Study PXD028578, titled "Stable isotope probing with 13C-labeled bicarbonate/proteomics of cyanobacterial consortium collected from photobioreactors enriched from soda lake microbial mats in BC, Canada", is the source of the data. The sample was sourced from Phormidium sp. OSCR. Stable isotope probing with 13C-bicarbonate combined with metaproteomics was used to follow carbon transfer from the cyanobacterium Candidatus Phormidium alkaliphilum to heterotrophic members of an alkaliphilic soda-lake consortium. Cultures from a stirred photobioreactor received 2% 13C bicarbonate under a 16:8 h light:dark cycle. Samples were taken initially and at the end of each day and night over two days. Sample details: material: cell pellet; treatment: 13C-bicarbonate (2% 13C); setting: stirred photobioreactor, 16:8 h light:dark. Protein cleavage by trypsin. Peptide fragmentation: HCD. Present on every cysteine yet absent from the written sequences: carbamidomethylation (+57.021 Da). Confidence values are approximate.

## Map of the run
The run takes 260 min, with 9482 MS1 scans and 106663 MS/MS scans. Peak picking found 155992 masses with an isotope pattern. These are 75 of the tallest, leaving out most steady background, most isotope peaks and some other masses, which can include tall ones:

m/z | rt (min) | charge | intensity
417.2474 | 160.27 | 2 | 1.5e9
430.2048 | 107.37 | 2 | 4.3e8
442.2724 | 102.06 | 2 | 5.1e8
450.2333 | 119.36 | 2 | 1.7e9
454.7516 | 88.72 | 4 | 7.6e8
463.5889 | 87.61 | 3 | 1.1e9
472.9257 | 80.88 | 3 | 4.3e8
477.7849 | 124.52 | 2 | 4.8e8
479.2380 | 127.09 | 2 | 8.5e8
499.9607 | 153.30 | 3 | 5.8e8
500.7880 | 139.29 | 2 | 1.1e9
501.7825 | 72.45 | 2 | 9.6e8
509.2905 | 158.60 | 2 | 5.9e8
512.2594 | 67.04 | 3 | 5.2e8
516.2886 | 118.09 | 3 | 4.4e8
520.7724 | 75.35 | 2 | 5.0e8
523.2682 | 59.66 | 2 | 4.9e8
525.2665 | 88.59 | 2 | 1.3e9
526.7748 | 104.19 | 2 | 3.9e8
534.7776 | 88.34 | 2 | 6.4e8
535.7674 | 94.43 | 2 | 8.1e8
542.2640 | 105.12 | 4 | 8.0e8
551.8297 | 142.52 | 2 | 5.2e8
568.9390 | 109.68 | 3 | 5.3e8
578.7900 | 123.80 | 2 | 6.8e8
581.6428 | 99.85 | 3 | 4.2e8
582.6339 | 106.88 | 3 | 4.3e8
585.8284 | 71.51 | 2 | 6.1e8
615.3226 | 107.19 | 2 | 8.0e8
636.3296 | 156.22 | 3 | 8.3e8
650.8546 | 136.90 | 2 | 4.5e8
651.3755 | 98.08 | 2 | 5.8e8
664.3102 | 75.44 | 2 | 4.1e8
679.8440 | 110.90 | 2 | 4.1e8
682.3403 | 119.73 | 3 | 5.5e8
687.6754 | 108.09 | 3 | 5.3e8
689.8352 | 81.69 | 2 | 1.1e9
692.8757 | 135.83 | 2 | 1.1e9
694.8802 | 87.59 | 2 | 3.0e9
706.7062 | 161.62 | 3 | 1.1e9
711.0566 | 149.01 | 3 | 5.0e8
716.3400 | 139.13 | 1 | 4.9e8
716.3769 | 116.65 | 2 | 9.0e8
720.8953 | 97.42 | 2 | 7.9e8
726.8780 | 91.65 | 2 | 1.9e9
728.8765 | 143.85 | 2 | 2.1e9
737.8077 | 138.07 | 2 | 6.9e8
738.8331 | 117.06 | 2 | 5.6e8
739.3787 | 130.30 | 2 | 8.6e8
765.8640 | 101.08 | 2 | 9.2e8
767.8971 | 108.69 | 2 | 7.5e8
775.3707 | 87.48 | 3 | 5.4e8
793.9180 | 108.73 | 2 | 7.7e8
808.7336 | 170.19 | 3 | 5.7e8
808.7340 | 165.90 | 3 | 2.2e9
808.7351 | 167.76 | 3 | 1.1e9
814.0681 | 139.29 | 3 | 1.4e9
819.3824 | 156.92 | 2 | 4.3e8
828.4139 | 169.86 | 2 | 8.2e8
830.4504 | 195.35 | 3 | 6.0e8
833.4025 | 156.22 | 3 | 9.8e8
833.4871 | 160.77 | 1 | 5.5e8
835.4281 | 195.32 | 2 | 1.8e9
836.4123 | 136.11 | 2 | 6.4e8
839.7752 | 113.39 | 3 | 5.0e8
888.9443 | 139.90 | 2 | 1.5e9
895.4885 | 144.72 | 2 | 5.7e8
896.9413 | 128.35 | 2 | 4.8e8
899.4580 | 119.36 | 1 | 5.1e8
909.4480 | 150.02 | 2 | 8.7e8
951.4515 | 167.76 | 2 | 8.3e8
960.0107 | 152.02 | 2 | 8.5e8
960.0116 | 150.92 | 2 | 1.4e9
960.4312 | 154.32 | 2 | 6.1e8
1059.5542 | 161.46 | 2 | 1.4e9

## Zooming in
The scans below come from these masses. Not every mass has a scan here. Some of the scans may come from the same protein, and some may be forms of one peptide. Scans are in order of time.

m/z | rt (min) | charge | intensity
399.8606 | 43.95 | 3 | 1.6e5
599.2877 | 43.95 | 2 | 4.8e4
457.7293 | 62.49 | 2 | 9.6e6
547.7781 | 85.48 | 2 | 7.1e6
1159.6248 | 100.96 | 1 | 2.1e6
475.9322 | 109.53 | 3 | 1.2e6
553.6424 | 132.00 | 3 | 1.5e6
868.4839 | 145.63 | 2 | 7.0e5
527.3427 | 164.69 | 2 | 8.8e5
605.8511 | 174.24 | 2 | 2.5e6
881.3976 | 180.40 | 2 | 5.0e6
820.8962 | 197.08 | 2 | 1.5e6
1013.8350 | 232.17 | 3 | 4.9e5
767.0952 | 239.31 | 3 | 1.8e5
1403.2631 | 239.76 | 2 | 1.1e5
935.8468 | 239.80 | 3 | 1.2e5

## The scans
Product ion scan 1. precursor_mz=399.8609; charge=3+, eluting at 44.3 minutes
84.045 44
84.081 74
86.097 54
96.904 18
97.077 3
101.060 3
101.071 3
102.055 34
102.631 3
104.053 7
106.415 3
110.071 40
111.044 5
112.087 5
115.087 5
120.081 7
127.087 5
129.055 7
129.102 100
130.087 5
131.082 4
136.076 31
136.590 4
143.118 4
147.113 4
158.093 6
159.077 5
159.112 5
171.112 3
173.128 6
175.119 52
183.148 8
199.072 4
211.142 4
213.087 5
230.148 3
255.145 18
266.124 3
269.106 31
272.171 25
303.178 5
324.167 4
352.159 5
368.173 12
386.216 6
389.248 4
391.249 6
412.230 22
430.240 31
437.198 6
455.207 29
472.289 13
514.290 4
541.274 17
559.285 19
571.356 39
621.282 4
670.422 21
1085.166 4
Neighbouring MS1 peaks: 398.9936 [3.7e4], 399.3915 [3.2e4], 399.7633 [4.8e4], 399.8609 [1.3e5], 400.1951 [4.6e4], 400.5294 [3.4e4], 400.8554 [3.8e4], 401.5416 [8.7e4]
Possible peptides: {"MHVSPSEGTPR": 0.99}
Fragment assignments:
- 84.045: imm(E-H2O)
- 102.055: imm(E)
- 104.053: imm(M)
- 110.071: imm(H)
- 112.087: imm(R-NH3)
- 136.590: y2^2+
- 158.093: y1-NH3
- 175.119: y1
- 255.145: y2-NH3
- 269.106: b2
- 272.171: y2
- 324.167: int(HVS)
- 368.173: b3
- 412.230: y4-H2O
- 430.240: y4
- 437.198: b4-H2O
- 455.207: b4
- 541.274: y5-H2O
- 559.285: y5
- 621.282: b6-H2O

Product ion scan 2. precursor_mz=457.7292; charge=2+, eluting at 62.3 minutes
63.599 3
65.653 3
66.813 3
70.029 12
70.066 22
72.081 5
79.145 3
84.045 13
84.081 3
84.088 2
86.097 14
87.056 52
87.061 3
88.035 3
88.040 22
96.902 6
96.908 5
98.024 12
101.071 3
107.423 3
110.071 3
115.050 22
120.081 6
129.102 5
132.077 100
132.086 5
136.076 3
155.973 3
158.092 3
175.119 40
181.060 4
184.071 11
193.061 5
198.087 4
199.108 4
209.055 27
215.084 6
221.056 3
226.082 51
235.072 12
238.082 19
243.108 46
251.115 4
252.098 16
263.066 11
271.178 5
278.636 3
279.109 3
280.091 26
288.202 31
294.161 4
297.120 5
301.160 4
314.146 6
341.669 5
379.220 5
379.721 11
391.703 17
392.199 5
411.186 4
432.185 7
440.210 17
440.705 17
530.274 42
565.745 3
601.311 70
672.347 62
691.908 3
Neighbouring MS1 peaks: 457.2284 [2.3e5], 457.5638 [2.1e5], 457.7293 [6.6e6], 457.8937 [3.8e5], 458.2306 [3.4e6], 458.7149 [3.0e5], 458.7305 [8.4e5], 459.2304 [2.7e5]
Possible peptides: no confident match

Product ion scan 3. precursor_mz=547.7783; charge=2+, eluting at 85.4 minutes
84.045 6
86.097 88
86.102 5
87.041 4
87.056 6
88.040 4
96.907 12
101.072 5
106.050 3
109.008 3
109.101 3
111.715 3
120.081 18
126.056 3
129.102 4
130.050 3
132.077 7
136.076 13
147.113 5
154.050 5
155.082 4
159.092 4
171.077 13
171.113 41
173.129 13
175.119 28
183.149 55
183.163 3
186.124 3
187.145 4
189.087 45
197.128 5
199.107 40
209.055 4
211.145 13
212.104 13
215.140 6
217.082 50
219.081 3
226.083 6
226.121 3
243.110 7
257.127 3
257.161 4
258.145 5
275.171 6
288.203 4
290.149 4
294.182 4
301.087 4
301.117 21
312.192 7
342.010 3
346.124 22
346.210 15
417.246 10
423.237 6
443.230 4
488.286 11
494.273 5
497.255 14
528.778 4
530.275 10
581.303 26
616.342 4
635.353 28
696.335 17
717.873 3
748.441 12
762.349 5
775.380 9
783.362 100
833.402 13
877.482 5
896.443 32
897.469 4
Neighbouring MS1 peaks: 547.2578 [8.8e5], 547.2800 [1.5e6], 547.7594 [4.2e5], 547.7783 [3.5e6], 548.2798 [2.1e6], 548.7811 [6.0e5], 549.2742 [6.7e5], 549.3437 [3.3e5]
Possible peptides: {"TPISDSAFTR": 0.99}
Fragment assignments:
- 86.097: imm(L/I)
- 88.040: imm(D)
- 120.081: imm(F)
- 171.113: a2
- 175.119: y1
- 183.149: int(PI-CO)
- 199.107: b2
- 211.145: int(PI)
- 294.182: b3-H2O
- 312.192: b3
- 423.237: y3
- 494.273: y4
- 497.255: y9^2+
- 581.303: y5
- 696.335: y6
- 783.362: y7
- 896.443: y8

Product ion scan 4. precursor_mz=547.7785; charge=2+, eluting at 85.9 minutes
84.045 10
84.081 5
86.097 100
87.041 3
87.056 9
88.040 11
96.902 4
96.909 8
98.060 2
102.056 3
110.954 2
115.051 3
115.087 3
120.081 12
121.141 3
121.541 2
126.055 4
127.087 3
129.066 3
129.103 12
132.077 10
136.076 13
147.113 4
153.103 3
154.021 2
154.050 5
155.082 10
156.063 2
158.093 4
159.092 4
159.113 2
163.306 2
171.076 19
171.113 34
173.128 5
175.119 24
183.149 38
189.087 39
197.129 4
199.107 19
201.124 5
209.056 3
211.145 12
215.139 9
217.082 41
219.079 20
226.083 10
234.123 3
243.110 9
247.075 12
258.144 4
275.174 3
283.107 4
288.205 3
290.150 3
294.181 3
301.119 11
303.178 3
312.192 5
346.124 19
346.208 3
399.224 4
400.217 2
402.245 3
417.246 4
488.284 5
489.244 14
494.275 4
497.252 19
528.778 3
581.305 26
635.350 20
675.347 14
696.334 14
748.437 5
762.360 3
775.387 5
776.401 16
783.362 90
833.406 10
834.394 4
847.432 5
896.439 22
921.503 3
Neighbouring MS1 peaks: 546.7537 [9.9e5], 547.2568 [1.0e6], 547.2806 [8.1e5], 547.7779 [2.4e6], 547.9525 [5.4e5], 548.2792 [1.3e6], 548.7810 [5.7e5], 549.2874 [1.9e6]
The same precursor as scan 3. Recurring here: scan 3's b3, y1, y4, y5, y6, y7, y8 and y9^2+.
Possible peptides: {"TPISDSAFTR": 0.99}
Fragment assignments:
- 86.097: imm(L/I)
- 88.040: imm(D)
- 120.081: imm(F)
- 158.093: y1-NH3
- 171.113: a2
- 173.128: int(IS-CO)
- 175.119: y1
- 183.149: int(PI-CO)
- 199.107: b2
- 201.124: int(IS)
- 211.145: int(PI)
- 294.181: b3-H2O
- 312.192: b3
- 399.224: b4
- 494.275: y4
- 497.252: y9^2+
- 581.305: y5
- 696.334: y6
- 783.362: y7
- 896.439: y8

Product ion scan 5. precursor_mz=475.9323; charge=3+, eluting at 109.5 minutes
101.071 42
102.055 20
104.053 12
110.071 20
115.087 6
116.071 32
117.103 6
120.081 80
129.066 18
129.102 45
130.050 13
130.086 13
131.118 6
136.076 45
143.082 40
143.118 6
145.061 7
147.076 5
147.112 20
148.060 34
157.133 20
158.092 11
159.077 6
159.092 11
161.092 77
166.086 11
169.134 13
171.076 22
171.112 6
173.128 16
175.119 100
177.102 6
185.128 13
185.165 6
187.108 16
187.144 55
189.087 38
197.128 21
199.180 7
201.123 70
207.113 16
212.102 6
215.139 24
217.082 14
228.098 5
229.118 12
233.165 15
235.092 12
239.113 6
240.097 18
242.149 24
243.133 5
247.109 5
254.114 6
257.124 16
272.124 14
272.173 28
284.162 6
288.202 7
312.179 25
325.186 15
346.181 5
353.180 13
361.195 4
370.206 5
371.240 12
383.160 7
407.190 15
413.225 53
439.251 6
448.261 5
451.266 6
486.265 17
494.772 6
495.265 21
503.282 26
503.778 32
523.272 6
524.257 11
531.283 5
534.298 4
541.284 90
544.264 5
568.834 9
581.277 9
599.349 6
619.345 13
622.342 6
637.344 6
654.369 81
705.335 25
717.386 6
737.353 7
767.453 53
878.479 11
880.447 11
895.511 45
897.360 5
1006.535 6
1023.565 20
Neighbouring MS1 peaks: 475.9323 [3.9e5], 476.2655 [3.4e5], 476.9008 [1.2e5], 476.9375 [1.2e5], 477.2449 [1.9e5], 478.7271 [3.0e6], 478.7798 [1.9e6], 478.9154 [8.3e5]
Possible peptides: {"TSTLQQLLQTHR": 0.99}
Fragment assignments:
- 101.071: imm(Q)
- 110.071: imm(H)
- 158.092: y1-NH3
- 161.092: a2
- 171.076: b2-H2O
- 175.119: y1
- 187.144: int(TL-CO)
- 189.087: b2
- 197.128: int(TL-H2O)
- 207.113: y3^2+
- 215.139: int(TL)
- 239.113: int(TH)
- 242.149: int(LQ)
- 257.124: int(QQ)
- 272.124: b3-H2O
- 312.179: y2
- 370.206: int(LQQ)
- 413.225: y3
- 439.251: y7-H2O^2+
- 448.261: y7^2+
- 503.282: y8-H2O^2+
- 503.778: y8-NH3^2+
- 523.272: y4-H2O
- 524.257: y4-NH3
- 531.283: b5
- 541.284: y4
- 568.834: y9^2+
- 619.345: y10^2+
- 637.344: y5-NH3
- 654.369: y5
- 767.453: y6
- 878.479: y7-NH3
- 895.511: y7
- 1006.535: y8-NH3
- 1023.565: y8

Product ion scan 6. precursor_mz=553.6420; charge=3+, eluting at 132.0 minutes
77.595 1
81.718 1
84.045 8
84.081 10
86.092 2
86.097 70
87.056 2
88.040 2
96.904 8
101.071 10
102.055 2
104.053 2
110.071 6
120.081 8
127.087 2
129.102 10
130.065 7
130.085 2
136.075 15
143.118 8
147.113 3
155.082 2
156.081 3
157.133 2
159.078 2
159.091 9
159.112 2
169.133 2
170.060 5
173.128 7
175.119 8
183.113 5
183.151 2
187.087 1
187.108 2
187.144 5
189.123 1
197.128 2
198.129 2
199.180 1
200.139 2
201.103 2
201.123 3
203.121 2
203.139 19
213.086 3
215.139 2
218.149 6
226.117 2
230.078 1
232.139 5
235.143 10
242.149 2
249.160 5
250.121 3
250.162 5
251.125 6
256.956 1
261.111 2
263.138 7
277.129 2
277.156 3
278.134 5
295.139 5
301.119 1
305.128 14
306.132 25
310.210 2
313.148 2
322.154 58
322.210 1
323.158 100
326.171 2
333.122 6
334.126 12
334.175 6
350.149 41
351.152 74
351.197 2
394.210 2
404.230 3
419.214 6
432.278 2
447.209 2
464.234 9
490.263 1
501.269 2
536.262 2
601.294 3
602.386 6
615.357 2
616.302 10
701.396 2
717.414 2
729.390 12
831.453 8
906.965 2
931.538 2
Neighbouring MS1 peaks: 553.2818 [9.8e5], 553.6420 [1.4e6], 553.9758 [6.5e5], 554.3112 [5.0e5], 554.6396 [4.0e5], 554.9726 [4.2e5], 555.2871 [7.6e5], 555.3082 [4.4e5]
Possible peptides: {"KFGAPDIVNDGITIAK": 0.99}
Fragment assignments:
- 84.081: imm(K-NH3)
- 86.097: imm(L/I)
- 87.056: imm(N)
- 88.040: imm(D)
- 120.081: imm(F)
- 129.102: y1-H2O
- 130.085: y1-NH3
- 147.113: y1
- 200.139: y2-H2O
- 201.123: y2-NH3
- 218.149: y2
- 404.230: b4
- 432.278: y4
- 602.386: y6
- 616.302: b6
- 701.396: a7
- 717.414: y7
- 729.390: b7
- 831.453: y8

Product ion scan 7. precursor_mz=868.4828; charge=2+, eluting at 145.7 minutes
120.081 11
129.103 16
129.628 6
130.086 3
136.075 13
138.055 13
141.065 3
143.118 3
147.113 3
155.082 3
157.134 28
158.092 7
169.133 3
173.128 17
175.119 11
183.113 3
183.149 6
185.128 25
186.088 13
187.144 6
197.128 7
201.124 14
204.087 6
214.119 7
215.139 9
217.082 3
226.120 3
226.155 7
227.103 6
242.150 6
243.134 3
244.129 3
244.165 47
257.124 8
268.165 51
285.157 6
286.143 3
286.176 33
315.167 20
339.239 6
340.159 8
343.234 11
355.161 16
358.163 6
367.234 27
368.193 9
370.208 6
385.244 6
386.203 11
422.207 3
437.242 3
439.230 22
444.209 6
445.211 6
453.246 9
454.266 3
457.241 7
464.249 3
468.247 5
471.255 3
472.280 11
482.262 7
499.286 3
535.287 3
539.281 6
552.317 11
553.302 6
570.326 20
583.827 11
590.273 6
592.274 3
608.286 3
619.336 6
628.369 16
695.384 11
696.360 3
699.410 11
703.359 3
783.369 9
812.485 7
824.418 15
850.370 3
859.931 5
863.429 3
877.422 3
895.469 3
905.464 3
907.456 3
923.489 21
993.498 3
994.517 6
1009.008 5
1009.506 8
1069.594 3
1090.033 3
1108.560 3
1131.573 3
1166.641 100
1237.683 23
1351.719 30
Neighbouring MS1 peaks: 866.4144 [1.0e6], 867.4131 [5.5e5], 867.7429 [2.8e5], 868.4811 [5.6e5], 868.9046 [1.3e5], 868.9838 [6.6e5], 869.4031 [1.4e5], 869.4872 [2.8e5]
Possible peptides: {"AITVNAPEQLAGVEVPK": 0.99}
Fragment assignments:
- 129.103: y1-H2O
- 130.086: y1-NH3
- 147.113: y1
- 157.134: a2
- 158.092: int(NA-CO)
- 169.133: int(VP-CO)
- 173.128: int(TV-CO)
- 183.113: int(TV-H2O)
- 185.128: b2
- 186.088: int(NA)
- 187.144: int(IT-CO)
- 197.128: int(VP)
- 201.124: int(TV)
- 214.119: int(VN)
- 215.139: int(IT)
- 226.155: y2-H2O
- 227.103: int(PE)
- 242.150: int(QL)
- 244.165: y2
- 268.165: b3-H2O
- 285.157: int(VNA)
- 286.176: b3
- 315.167: int(TVN)
- 343.234: y3
- 355.161: int(PEQ)
- 367.234: b4-H2O
- 370.208: int(QLAG)
- 385.244: b4
- 386.203: int(TVNA)
- 454.266: y4-H2O
- 468.247: int(PEQL)
- 472.280: y4
- 482.262: b5-NH3
- 499.286: b5
- 539.281: int(PEQLA)
- 552.317: b6-H2O
- 553.302: b6-NH3
- 570.326: b6
- 583.827: y11^2+
- 619.336: y12^2+
- 628.369: y6
- 699.410: y7
- 812.485: y8
- 907.456: b9-NH3
- 1069.594: y10
- 1166.641: y11
- 1237.683: y12
- 1351.719: y13

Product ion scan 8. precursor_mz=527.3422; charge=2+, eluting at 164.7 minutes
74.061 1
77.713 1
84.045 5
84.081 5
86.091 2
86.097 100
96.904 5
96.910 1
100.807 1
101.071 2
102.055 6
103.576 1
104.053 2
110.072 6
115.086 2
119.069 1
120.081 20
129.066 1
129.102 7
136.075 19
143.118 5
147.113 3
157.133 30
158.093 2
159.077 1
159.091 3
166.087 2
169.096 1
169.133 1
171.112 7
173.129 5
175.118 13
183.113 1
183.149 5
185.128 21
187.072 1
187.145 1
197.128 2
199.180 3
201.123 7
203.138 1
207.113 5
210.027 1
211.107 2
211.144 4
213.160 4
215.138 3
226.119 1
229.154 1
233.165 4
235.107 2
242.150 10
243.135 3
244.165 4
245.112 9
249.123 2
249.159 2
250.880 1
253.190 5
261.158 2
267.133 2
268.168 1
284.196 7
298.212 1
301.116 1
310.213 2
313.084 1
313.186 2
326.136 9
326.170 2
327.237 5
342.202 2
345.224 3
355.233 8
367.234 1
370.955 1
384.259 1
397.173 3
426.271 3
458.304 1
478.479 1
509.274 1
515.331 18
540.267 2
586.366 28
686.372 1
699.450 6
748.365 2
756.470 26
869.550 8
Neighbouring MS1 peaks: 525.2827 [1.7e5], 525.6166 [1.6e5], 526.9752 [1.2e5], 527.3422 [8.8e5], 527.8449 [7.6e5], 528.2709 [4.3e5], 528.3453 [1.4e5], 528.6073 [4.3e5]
Possible peptides: {"ALLGLAGLAVR": 0.99}
Fragment assignments:
- 86.097: imm(L/I)
- 101.071: int(AG-CO)
- 129.066: int(AG)
- 143.118: int(LG-CO)
- 157.133: a2
- 158.093: y1-NH3
- 171.112: int(LG)
- 175.118: y1
- 185.128: b2
- 242.150: int(GLA)
- 284.196: int(LLG)
- 298.212: b3
- 313.186: int(AGLA)
- 327.237: a4
- 345.224: y3
- 355.233: b4
- 458.304: y4
- 515.331: y5
- 586.366: y6
- 699.450: y7
- 756.470: y8
- 869.550: y9

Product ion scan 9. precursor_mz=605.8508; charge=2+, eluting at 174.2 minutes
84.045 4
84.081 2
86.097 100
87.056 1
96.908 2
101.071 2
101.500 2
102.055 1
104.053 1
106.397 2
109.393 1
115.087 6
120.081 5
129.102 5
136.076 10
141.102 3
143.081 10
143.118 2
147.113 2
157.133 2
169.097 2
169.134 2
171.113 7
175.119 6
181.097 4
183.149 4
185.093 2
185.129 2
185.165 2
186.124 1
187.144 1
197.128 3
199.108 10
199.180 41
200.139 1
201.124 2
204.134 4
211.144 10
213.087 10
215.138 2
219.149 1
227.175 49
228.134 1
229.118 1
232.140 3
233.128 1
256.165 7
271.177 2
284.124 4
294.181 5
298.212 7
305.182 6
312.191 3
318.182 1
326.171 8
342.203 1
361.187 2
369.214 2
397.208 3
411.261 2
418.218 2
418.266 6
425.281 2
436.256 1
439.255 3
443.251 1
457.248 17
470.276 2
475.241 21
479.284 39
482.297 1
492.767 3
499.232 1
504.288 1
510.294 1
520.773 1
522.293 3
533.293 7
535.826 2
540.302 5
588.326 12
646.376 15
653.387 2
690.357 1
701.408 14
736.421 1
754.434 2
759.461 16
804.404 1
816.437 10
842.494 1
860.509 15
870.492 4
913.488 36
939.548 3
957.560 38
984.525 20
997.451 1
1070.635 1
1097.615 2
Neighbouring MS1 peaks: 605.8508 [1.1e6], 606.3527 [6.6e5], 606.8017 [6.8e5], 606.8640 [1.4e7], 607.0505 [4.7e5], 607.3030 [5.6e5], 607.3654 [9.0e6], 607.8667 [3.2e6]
Possible peptides: {"ILAPDLIGWGR": 0.99}
From: Alpha/beta hydrolase fold protein (Osc7112_2886, K9VH50, Phormidium nigroviride)
Fragment assignments:
- 86.097: imm(L/I)
- 141.102: int(AP-CO)
- 143.118: int(IG-CO)
- 157.133: int(LA-CO)
- 169.097: int(AP)
- 171.113: int(IG)
- 175.119: y1
- 185.093: int(PD-CO)
- 185.129: int(LA)
- 199.180: a2
- 201.124: int(DL-CO)
- 213.087: int(PD)
- 227.175: b2
- 229.118: int(DL)
- 232.140: y2
- 284.124: int(APD)
- 298.212: b3
- 326.171: int(PDL)
- 342.203: int(DLI)
- 397.208: int(LAPD)
- 418.218: y3
- 439.255: int(PDLI)
- 457.248: y8^2+
- 470.276: int(LIGW)
- 475.241: y4
- 482.297: a5
- 492.767: y9^2+
- 510.294: b5
- 540.302: y10-H2O^2+
- 588.326: y5
- 701.408: y6
- 816.437: y7
- 913.488: y8
- 984.525: y9
- 1097.615: y10

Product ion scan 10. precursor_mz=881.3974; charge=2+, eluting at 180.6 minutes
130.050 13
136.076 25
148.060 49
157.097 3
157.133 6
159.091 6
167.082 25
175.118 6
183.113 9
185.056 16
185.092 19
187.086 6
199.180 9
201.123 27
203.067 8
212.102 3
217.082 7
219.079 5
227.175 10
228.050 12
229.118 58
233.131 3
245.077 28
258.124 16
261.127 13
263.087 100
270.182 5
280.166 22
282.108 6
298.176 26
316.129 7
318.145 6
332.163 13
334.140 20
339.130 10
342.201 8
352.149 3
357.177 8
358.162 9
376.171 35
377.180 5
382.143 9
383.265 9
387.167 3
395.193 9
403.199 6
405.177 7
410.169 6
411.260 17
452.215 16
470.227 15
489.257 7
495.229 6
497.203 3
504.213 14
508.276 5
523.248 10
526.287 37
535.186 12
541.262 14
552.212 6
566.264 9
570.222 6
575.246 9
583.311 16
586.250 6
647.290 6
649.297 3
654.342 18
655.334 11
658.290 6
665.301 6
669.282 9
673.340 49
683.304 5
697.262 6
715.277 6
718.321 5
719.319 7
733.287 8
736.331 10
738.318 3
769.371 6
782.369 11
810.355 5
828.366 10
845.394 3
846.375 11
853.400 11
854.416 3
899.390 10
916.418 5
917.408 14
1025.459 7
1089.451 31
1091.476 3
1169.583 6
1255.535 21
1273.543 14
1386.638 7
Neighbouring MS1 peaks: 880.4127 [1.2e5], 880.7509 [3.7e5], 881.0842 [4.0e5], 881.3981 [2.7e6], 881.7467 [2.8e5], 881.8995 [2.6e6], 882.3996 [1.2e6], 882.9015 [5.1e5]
Possible peptides: {"YSTYAM[Oxidation]LAGDPSILDE": 0.99}
Fragment assignments:
- 130.050: y1-H2O
- 136.076: imm(Y)
- 148.060: y1
- 245.077: y2-H2O
- 263.087: y2
- 280.166: int(PSI-H2O)
- 298.176: int(PSI)
- 332.163: int(AM[Oxidation]L)
- 334.140: b3-H2O
- 342.201: int(ILD)
- 352.149: b3
- 357.177: int(LAGD)
- 358.162: y3-H2O
- 376.171: y3
- 382.143: int(YAM[Oxidation])
- 403.199: int(AM[Oxidation]LA)
- 411.260: int(PSIL)
- 489.257: y4
- 495.229: int(YAM[Oxidation]L)
- 497.203: b4-H2O
- 526.287: int(PSILD)
- 586.250: b5
- 655.334: y6-H2O
- 673.340: y6
- 715.277: b6-H2O
- 733.287: b6
- 782.369: b7-CH4SO
- 828.366: b7-H2O
- 845.394: y8
- 846.375: b7
- 899.390: b8-H2O
- 916.418: y9
- 917.408: b8
- 1025.459: b10-CH4SO
- 1089.451: b10
- 1255.535: b12-H2O
- 1273.543: b12
- 1386.638: b13

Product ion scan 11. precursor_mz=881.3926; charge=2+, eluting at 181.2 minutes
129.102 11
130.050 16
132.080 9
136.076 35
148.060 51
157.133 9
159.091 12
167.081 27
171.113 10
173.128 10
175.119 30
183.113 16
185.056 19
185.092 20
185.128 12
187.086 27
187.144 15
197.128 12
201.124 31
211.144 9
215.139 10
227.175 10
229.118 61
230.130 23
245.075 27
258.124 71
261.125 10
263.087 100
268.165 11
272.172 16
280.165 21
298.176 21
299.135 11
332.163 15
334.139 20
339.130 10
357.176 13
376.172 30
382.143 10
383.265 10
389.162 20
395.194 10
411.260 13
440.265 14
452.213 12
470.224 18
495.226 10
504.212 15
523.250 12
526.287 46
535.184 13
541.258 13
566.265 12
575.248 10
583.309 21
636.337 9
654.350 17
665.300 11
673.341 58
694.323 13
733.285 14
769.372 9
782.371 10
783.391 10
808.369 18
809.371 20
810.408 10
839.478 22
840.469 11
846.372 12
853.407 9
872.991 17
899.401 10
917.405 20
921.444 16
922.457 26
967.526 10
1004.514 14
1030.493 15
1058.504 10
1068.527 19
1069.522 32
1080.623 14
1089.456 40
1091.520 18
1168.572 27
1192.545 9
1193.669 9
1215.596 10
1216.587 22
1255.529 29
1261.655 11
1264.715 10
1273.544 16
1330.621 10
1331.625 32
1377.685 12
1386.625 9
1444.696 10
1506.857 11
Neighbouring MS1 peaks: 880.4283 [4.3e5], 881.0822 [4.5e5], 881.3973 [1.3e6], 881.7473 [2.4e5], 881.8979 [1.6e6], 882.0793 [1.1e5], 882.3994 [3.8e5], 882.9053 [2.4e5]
Same precursor as scan 10. The peaks in common include that scan's b8, b10, b12, b13, y1, y2, y3 and y6.
Possible peptides: {"YSTYAM[Oxidation]LAGDPSILDE": 0.90}
Fragment assignments:
- 130.050: y1-H2O
- 136.076: imm(Y)
- 148.060: y1
- 245.075: y2-H2O
- 263.087: y2
- 280.165: int(PSI-H2O)
- 298.176: int(PSI)
- 332.163: int(AM[Oxidation]L)
- 334.139: b3-H2O
- 357.176: int(LAGD)
- 376.172: y3
- 382.143: int(YAM[Oxidation])
- 411.260: int(PSIL)
- 495.226: int(YAM[Oxidation]L)
- 526.287: int(PSILD)
- 673.341: y6
- 733.285: b6
- 782.371: b7-CH4SO
- 846.372: b7
- 853.407: b8-CH4SO
- 899.401: b8-H2O
- 917.405: b8
- 1089.456: b10
- 1255.529: b12-H2O
- 1273.544: b12
- 1386.625: b13

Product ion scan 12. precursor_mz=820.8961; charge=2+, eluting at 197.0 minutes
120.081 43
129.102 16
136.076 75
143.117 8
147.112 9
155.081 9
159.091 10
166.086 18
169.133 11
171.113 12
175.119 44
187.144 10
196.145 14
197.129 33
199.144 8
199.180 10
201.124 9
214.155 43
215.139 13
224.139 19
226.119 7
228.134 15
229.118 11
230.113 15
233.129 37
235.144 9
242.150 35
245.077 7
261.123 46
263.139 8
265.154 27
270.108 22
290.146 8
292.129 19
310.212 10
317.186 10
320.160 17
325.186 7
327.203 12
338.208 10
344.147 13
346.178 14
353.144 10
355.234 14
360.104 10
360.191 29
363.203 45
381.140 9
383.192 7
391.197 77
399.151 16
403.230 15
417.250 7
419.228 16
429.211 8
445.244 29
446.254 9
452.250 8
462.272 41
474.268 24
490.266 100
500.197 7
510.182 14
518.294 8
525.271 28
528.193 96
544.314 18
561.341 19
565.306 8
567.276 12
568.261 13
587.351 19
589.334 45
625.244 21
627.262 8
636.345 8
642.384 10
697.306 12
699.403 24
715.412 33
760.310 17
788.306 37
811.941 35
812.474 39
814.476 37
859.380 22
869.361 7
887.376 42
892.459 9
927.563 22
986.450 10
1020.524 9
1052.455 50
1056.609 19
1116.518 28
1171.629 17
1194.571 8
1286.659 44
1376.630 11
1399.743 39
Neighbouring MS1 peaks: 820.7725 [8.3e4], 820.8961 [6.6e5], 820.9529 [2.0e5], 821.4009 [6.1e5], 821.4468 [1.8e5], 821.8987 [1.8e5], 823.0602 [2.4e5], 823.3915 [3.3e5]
Possible peptides: {"VAGYVVPGDEEPYVF": 0.99}
Fragment assignments:
- 120.081: imm(F)
- 136.076: imm(Y)
- 143.117: a2
- 166.086: y1
- 171.113: b2
- 228.134: b3
- 265.154: y2
- 270.108: int(PGD)
- 292.129: int(AGY)
- 320.160: int(GYV)
- 360.191: int(PYV)
- 363.203: a4
- 391.197: b4
- 399.151: int(PGDE)
- 419.228: int(GYVV)
- 462.272: a5
- 490.266: b5
- 525.271: y4
- 528.193: int(PGDEE)
- 561.341: a6
- 589.334: b6
- 625.244: int(PGDEEP)
- 1052.455: y9
- 1116.518: b11
- 1376.630: b13

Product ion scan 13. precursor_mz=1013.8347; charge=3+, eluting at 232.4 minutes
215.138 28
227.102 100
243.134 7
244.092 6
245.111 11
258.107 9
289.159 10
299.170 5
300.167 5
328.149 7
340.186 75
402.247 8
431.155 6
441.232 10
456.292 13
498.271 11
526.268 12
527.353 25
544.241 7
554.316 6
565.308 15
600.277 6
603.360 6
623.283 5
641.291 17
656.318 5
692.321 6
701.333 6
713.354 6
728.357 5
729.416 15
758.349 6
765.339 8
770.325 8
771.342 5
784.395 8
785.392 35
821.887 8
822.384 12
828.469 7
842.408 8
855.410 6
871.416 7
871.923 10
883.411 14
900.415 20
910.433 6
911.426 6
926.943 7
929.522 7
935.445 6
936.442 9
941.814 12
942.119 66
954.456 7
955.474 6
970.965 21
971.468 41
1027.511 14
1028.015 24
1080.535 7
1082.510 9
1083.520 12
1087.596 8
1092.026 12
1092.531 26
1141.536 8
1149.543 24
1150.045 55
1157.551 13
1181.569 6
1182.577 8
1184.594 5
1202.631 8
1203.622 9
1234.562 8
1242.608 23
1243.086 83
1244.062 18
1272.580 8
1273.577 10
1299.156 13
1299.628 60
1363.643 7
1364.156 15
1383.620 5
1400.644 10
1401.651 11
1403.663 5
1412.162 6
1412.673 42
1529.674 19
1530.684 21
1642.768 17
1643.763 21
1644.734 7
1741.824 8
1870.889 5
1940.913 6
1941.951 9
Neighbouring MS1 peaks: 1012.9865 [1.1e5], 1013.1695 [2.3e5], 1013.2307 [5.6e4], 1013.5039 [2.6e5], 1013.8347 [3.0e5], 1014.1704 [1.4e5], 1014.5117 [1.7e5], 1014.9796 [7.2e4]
Possible peptides: {"ITPELWDEIAQVIEQN[Deamidated]EKDGYYLNR at M+2": 0.90}
Fragment assignments:
- 215.138: b2
- 289.159: y2
- 299.170: int(AQV)
- 328.149: int(TPE)
- 340.186: int(PEL)
- 402.247: y3
- 431.155: int(WDE)
- 441.232: b4
- 554.316: b5
- 565.308: y4
- 641.291: int(PELWD)
- 692.321: y11-NH3^2+
- 728.357: y5
- 765.339: y12^2+
- 785.392: y6
- 821.887: y13^2+
- 822.384: y13^2+ isotope
- 855.410: b7
- 871.416: y14^2+
- 871.923: y14^2+ isotope
- 900.415: y7
- 926.943: y15-NH3^2+
- 935.445: y15^2+
- 970.965: y16^2+
- 971.468: y16^2+ isotope
- 1027.511: y17^2+
- 1028.015: y17^2+ isotope
- 1083.520: y18-NH3^2+
- 1092.026: y18^2+
- 1092.531: y18^2+ isotope
- 1149.543: y19^2+
- 1150.045: y19^2+ isotope
- 1157.551: y9
- 1272.580: y10
- 1273.577: y10 isotope
- 1363.643: y22^2+
- 1364.156: y22^2+ isotope
- 1383.620: y11-NH3
- 1400.644: y11
- 1401.651: y11 isotope
- 1403.663: y23-NH3^2+
- 1412.162: y23^2+
- 1412.673: y23^2+ isotope
- 1529.674: y12
- 1530.684: y12 isotope
- 1642.768: y13
- 1643.763: y13 isotope
- 1741.824: y14
- 1940.913: y16

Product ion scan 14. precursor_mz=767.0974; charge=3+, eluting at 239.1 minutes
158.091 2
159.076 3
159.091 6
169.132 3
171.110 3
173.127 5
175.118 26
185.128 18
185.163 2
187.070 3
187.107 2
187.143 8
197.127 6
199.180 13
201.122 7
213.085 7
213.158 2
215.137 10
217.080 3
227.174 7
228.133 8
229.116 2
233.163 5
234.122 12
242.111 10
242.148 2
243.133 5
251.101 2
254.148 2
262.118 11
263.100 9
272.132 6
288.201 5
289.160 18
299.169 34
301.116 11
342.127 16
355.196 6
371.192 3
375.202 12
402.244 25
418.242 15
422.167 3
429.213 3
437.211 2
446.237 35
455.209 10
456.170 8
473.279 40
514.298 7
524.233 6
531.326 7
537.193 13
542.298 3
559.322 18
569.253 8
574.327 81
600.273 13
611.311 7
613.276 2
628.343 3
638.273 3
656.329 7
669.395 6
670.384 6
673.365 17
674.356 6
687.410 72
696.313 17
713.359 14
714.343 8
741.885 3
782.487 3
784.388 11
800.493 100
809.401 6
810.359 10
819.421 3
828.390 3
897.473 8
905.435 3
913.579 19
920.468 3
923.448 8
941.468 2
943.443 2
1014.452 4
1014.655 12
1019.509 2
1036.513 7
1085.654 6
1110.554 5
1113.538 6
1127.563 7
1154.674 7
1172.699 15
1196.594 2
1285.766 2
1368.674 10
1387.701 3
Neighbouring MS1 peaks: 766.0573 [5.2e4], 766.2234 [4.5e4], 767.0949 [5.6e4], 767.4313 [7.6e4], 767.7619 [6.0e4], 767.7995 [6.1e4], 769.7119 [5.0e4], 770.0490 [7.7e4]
Possible peptides: {"ALNFINPDEISATIILTALNR": 0.99}
Fragment assignments:
- 158.091: y1-NH3
- 159.076: int(SA)
- 173.127: int(IS-CO)
- 175.118: y1
- 185.128: b2
- 187.143: int(TI-CO)
- 197.127: int(TI-H2O)
- 199.180: int(II-CO)
- 201.122: int(IS)
- 213.085: int(PD)
- 215.137: int(TI)
- 227.174: int(II)
- 228.133: int(LN)
- 234.122: int(NF-CO)
- 243.133: int(EI)
- 262.118: int(NF)
- 272.132: y2-NH3
- 289.160: y2
- 299.169: b3
- 342.127: int(PDE)
- 375.202: int(LNF)
- 402.244: y3
- 418.242: a4
- 429.213: b4-NH3
- 446.237: b4
- 455.209: int(PDEI)
- 456.170: int(NPDE)
- 473.279: y4
- 531.326: a5
- 542.298: b5-NH3
- 559.322: b5
- 574.327: y5
- 613.276: int(PDEISA)
- 656.329: b6-NH3
- 669.395: y6-H2O
- 670.384: y6-NH3
- 673.365: b6
- 687.410: y6
- 782.487: y7-H2O
- 800.493: y7
- 913.579: y8
- 1085.654: y10
- 1127.563: b10
- 1154.674: y11-H2O
- 1172.699: y11
- 1196.594: b11-H2O
- 1285.766: y12
- 1368.674: b13-H2O

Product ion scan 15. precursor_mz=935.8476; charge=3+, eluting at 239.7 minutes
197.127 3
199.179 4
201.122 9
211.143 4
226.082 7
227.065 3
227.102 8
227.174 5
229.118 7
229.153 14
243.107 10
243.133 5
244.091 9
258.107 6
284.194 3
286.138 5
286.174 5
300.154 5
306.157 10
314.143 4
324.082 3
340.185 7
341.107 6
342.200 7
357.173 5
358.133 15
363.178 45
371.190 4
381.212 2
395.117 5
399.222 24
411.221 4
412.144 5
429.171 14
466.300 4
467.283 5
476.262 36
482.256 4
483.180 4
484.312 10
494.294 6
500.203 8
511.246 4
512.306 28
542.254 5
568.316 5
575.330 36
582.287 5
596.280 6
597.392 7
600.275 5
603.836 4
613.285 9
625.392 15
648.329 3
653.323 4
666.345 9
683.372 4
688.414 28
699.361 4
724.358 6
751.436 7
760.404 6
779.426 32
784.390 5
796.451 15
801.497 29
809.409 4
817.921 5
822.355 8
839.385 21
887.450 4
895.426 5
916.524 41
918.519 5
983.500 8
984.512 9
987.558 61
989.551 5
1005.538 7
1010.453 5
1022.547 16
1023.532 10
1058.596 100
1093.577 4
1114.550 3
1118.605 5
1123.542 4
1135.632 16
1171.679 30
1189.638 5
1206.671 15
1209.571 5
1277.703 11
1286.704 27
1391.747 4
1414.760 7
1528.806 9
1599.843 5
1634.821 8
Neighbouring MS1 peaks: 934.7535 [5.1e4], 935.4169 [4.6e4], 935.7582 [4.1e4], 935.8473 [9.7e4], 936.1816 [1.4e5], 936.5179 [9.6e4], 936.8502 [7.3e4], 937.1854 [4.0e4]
Possible peptides: {"LGIDLIGNPELAANQDIAADLLVLGMR": 0.99}
Fragment assignments:
- 199.179: int(LI-CO)
- 201.122: int(ID-CO)
- 227.102: int(PE)
- 227.174: int(LI)
- 229.118: int(ID)
- 243.107: int(NQ)
- 243.133: int(EL)
- 244.091: int(QD)
- 258.107: int(AAD)
- 284.194: b3
- 286.138: int(GID)
- 300.154: int(DIA)
- 306.157: y2
- 314.143: int(ANQ)
- 340.185: int(PEL)
- 342.200: int(IDL)
- 357.173: int(QDI)
- 358.133: int(NQD)
- 363.178: y3
- 371.190: int(DIAA)
- 381.212: b4-H2O
- 399.222: b4
- 411.221: int(PELA)
- 429.171: int(ANQD)
- 476.262: y4
- 482.256: int(PELAA)
- 484.312: a5
- 494.294: b5-H2O
- 512.306: b5
- 575.330: y5
- 597.392: a6
- 625.392: b6
- 688.414: y6
- 779.426: b8-NH3
- 796.451: b8
- 801.497: y7
- 916.524: y8
- 987.558: y9
- 1005.538: y19^2+
- 1022.547: b10
- 1058.596: y10
- 1118.605: b11-NH3
- 1135.632: b11
- 1171.679: y11
- 1189.638: b12-NH3
- 1206.671: b12
- 1277.703: b13
- 1286.704: y12
- 1391.747: b14
- 1414.760: y13
- 1528.806: y14
- 1599.843: y15
- 1634.821: b16

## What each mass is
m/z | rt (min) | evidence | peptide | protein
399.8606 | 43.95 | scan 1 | MHVSPSEGTPR | -
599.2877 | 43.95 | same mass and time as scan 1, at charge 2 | MHVSPSEGTPR | -
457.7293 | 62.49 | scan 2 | not assigned | -
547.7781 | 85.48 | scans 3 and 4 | TPISDSAFTR | -
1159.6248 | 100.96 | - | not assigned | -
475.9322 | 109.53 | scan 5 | TSTLQQLLQTHR | -
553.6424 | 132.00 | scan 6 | KFGAPDIVNDGITIAK | -
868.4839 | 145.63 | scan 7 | AITVNAPEQLAGVEVPK | -
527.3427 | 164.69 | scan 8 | ALLGLAGLAVR | -
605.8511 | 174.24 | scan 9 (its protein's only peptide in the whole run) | ILAPDLIGWGR | Alpha/beta hydrolase fold protein (K9VH50) (rests on one peptide)
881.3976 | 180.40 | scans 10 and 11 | YSTYAM[Oxidation]LAGDPSILDE | -
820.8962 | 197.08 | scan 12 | VAGYVVPGDEEPYVF | -
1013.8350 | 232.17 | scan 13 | ITPELWDEIAQVIEQN[Deamidated]EKDGYYLNR at M+2 | -
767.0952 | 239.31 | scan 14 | ALNFINPDEISATIILTALNR | -
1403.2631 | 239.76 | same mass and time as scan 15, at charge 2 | LGIDLIGNPELAANQDIAADLLVLGMR | -
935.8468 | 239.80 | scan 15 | LGIDLIGNPELAANQDIAADLLVLGMR | -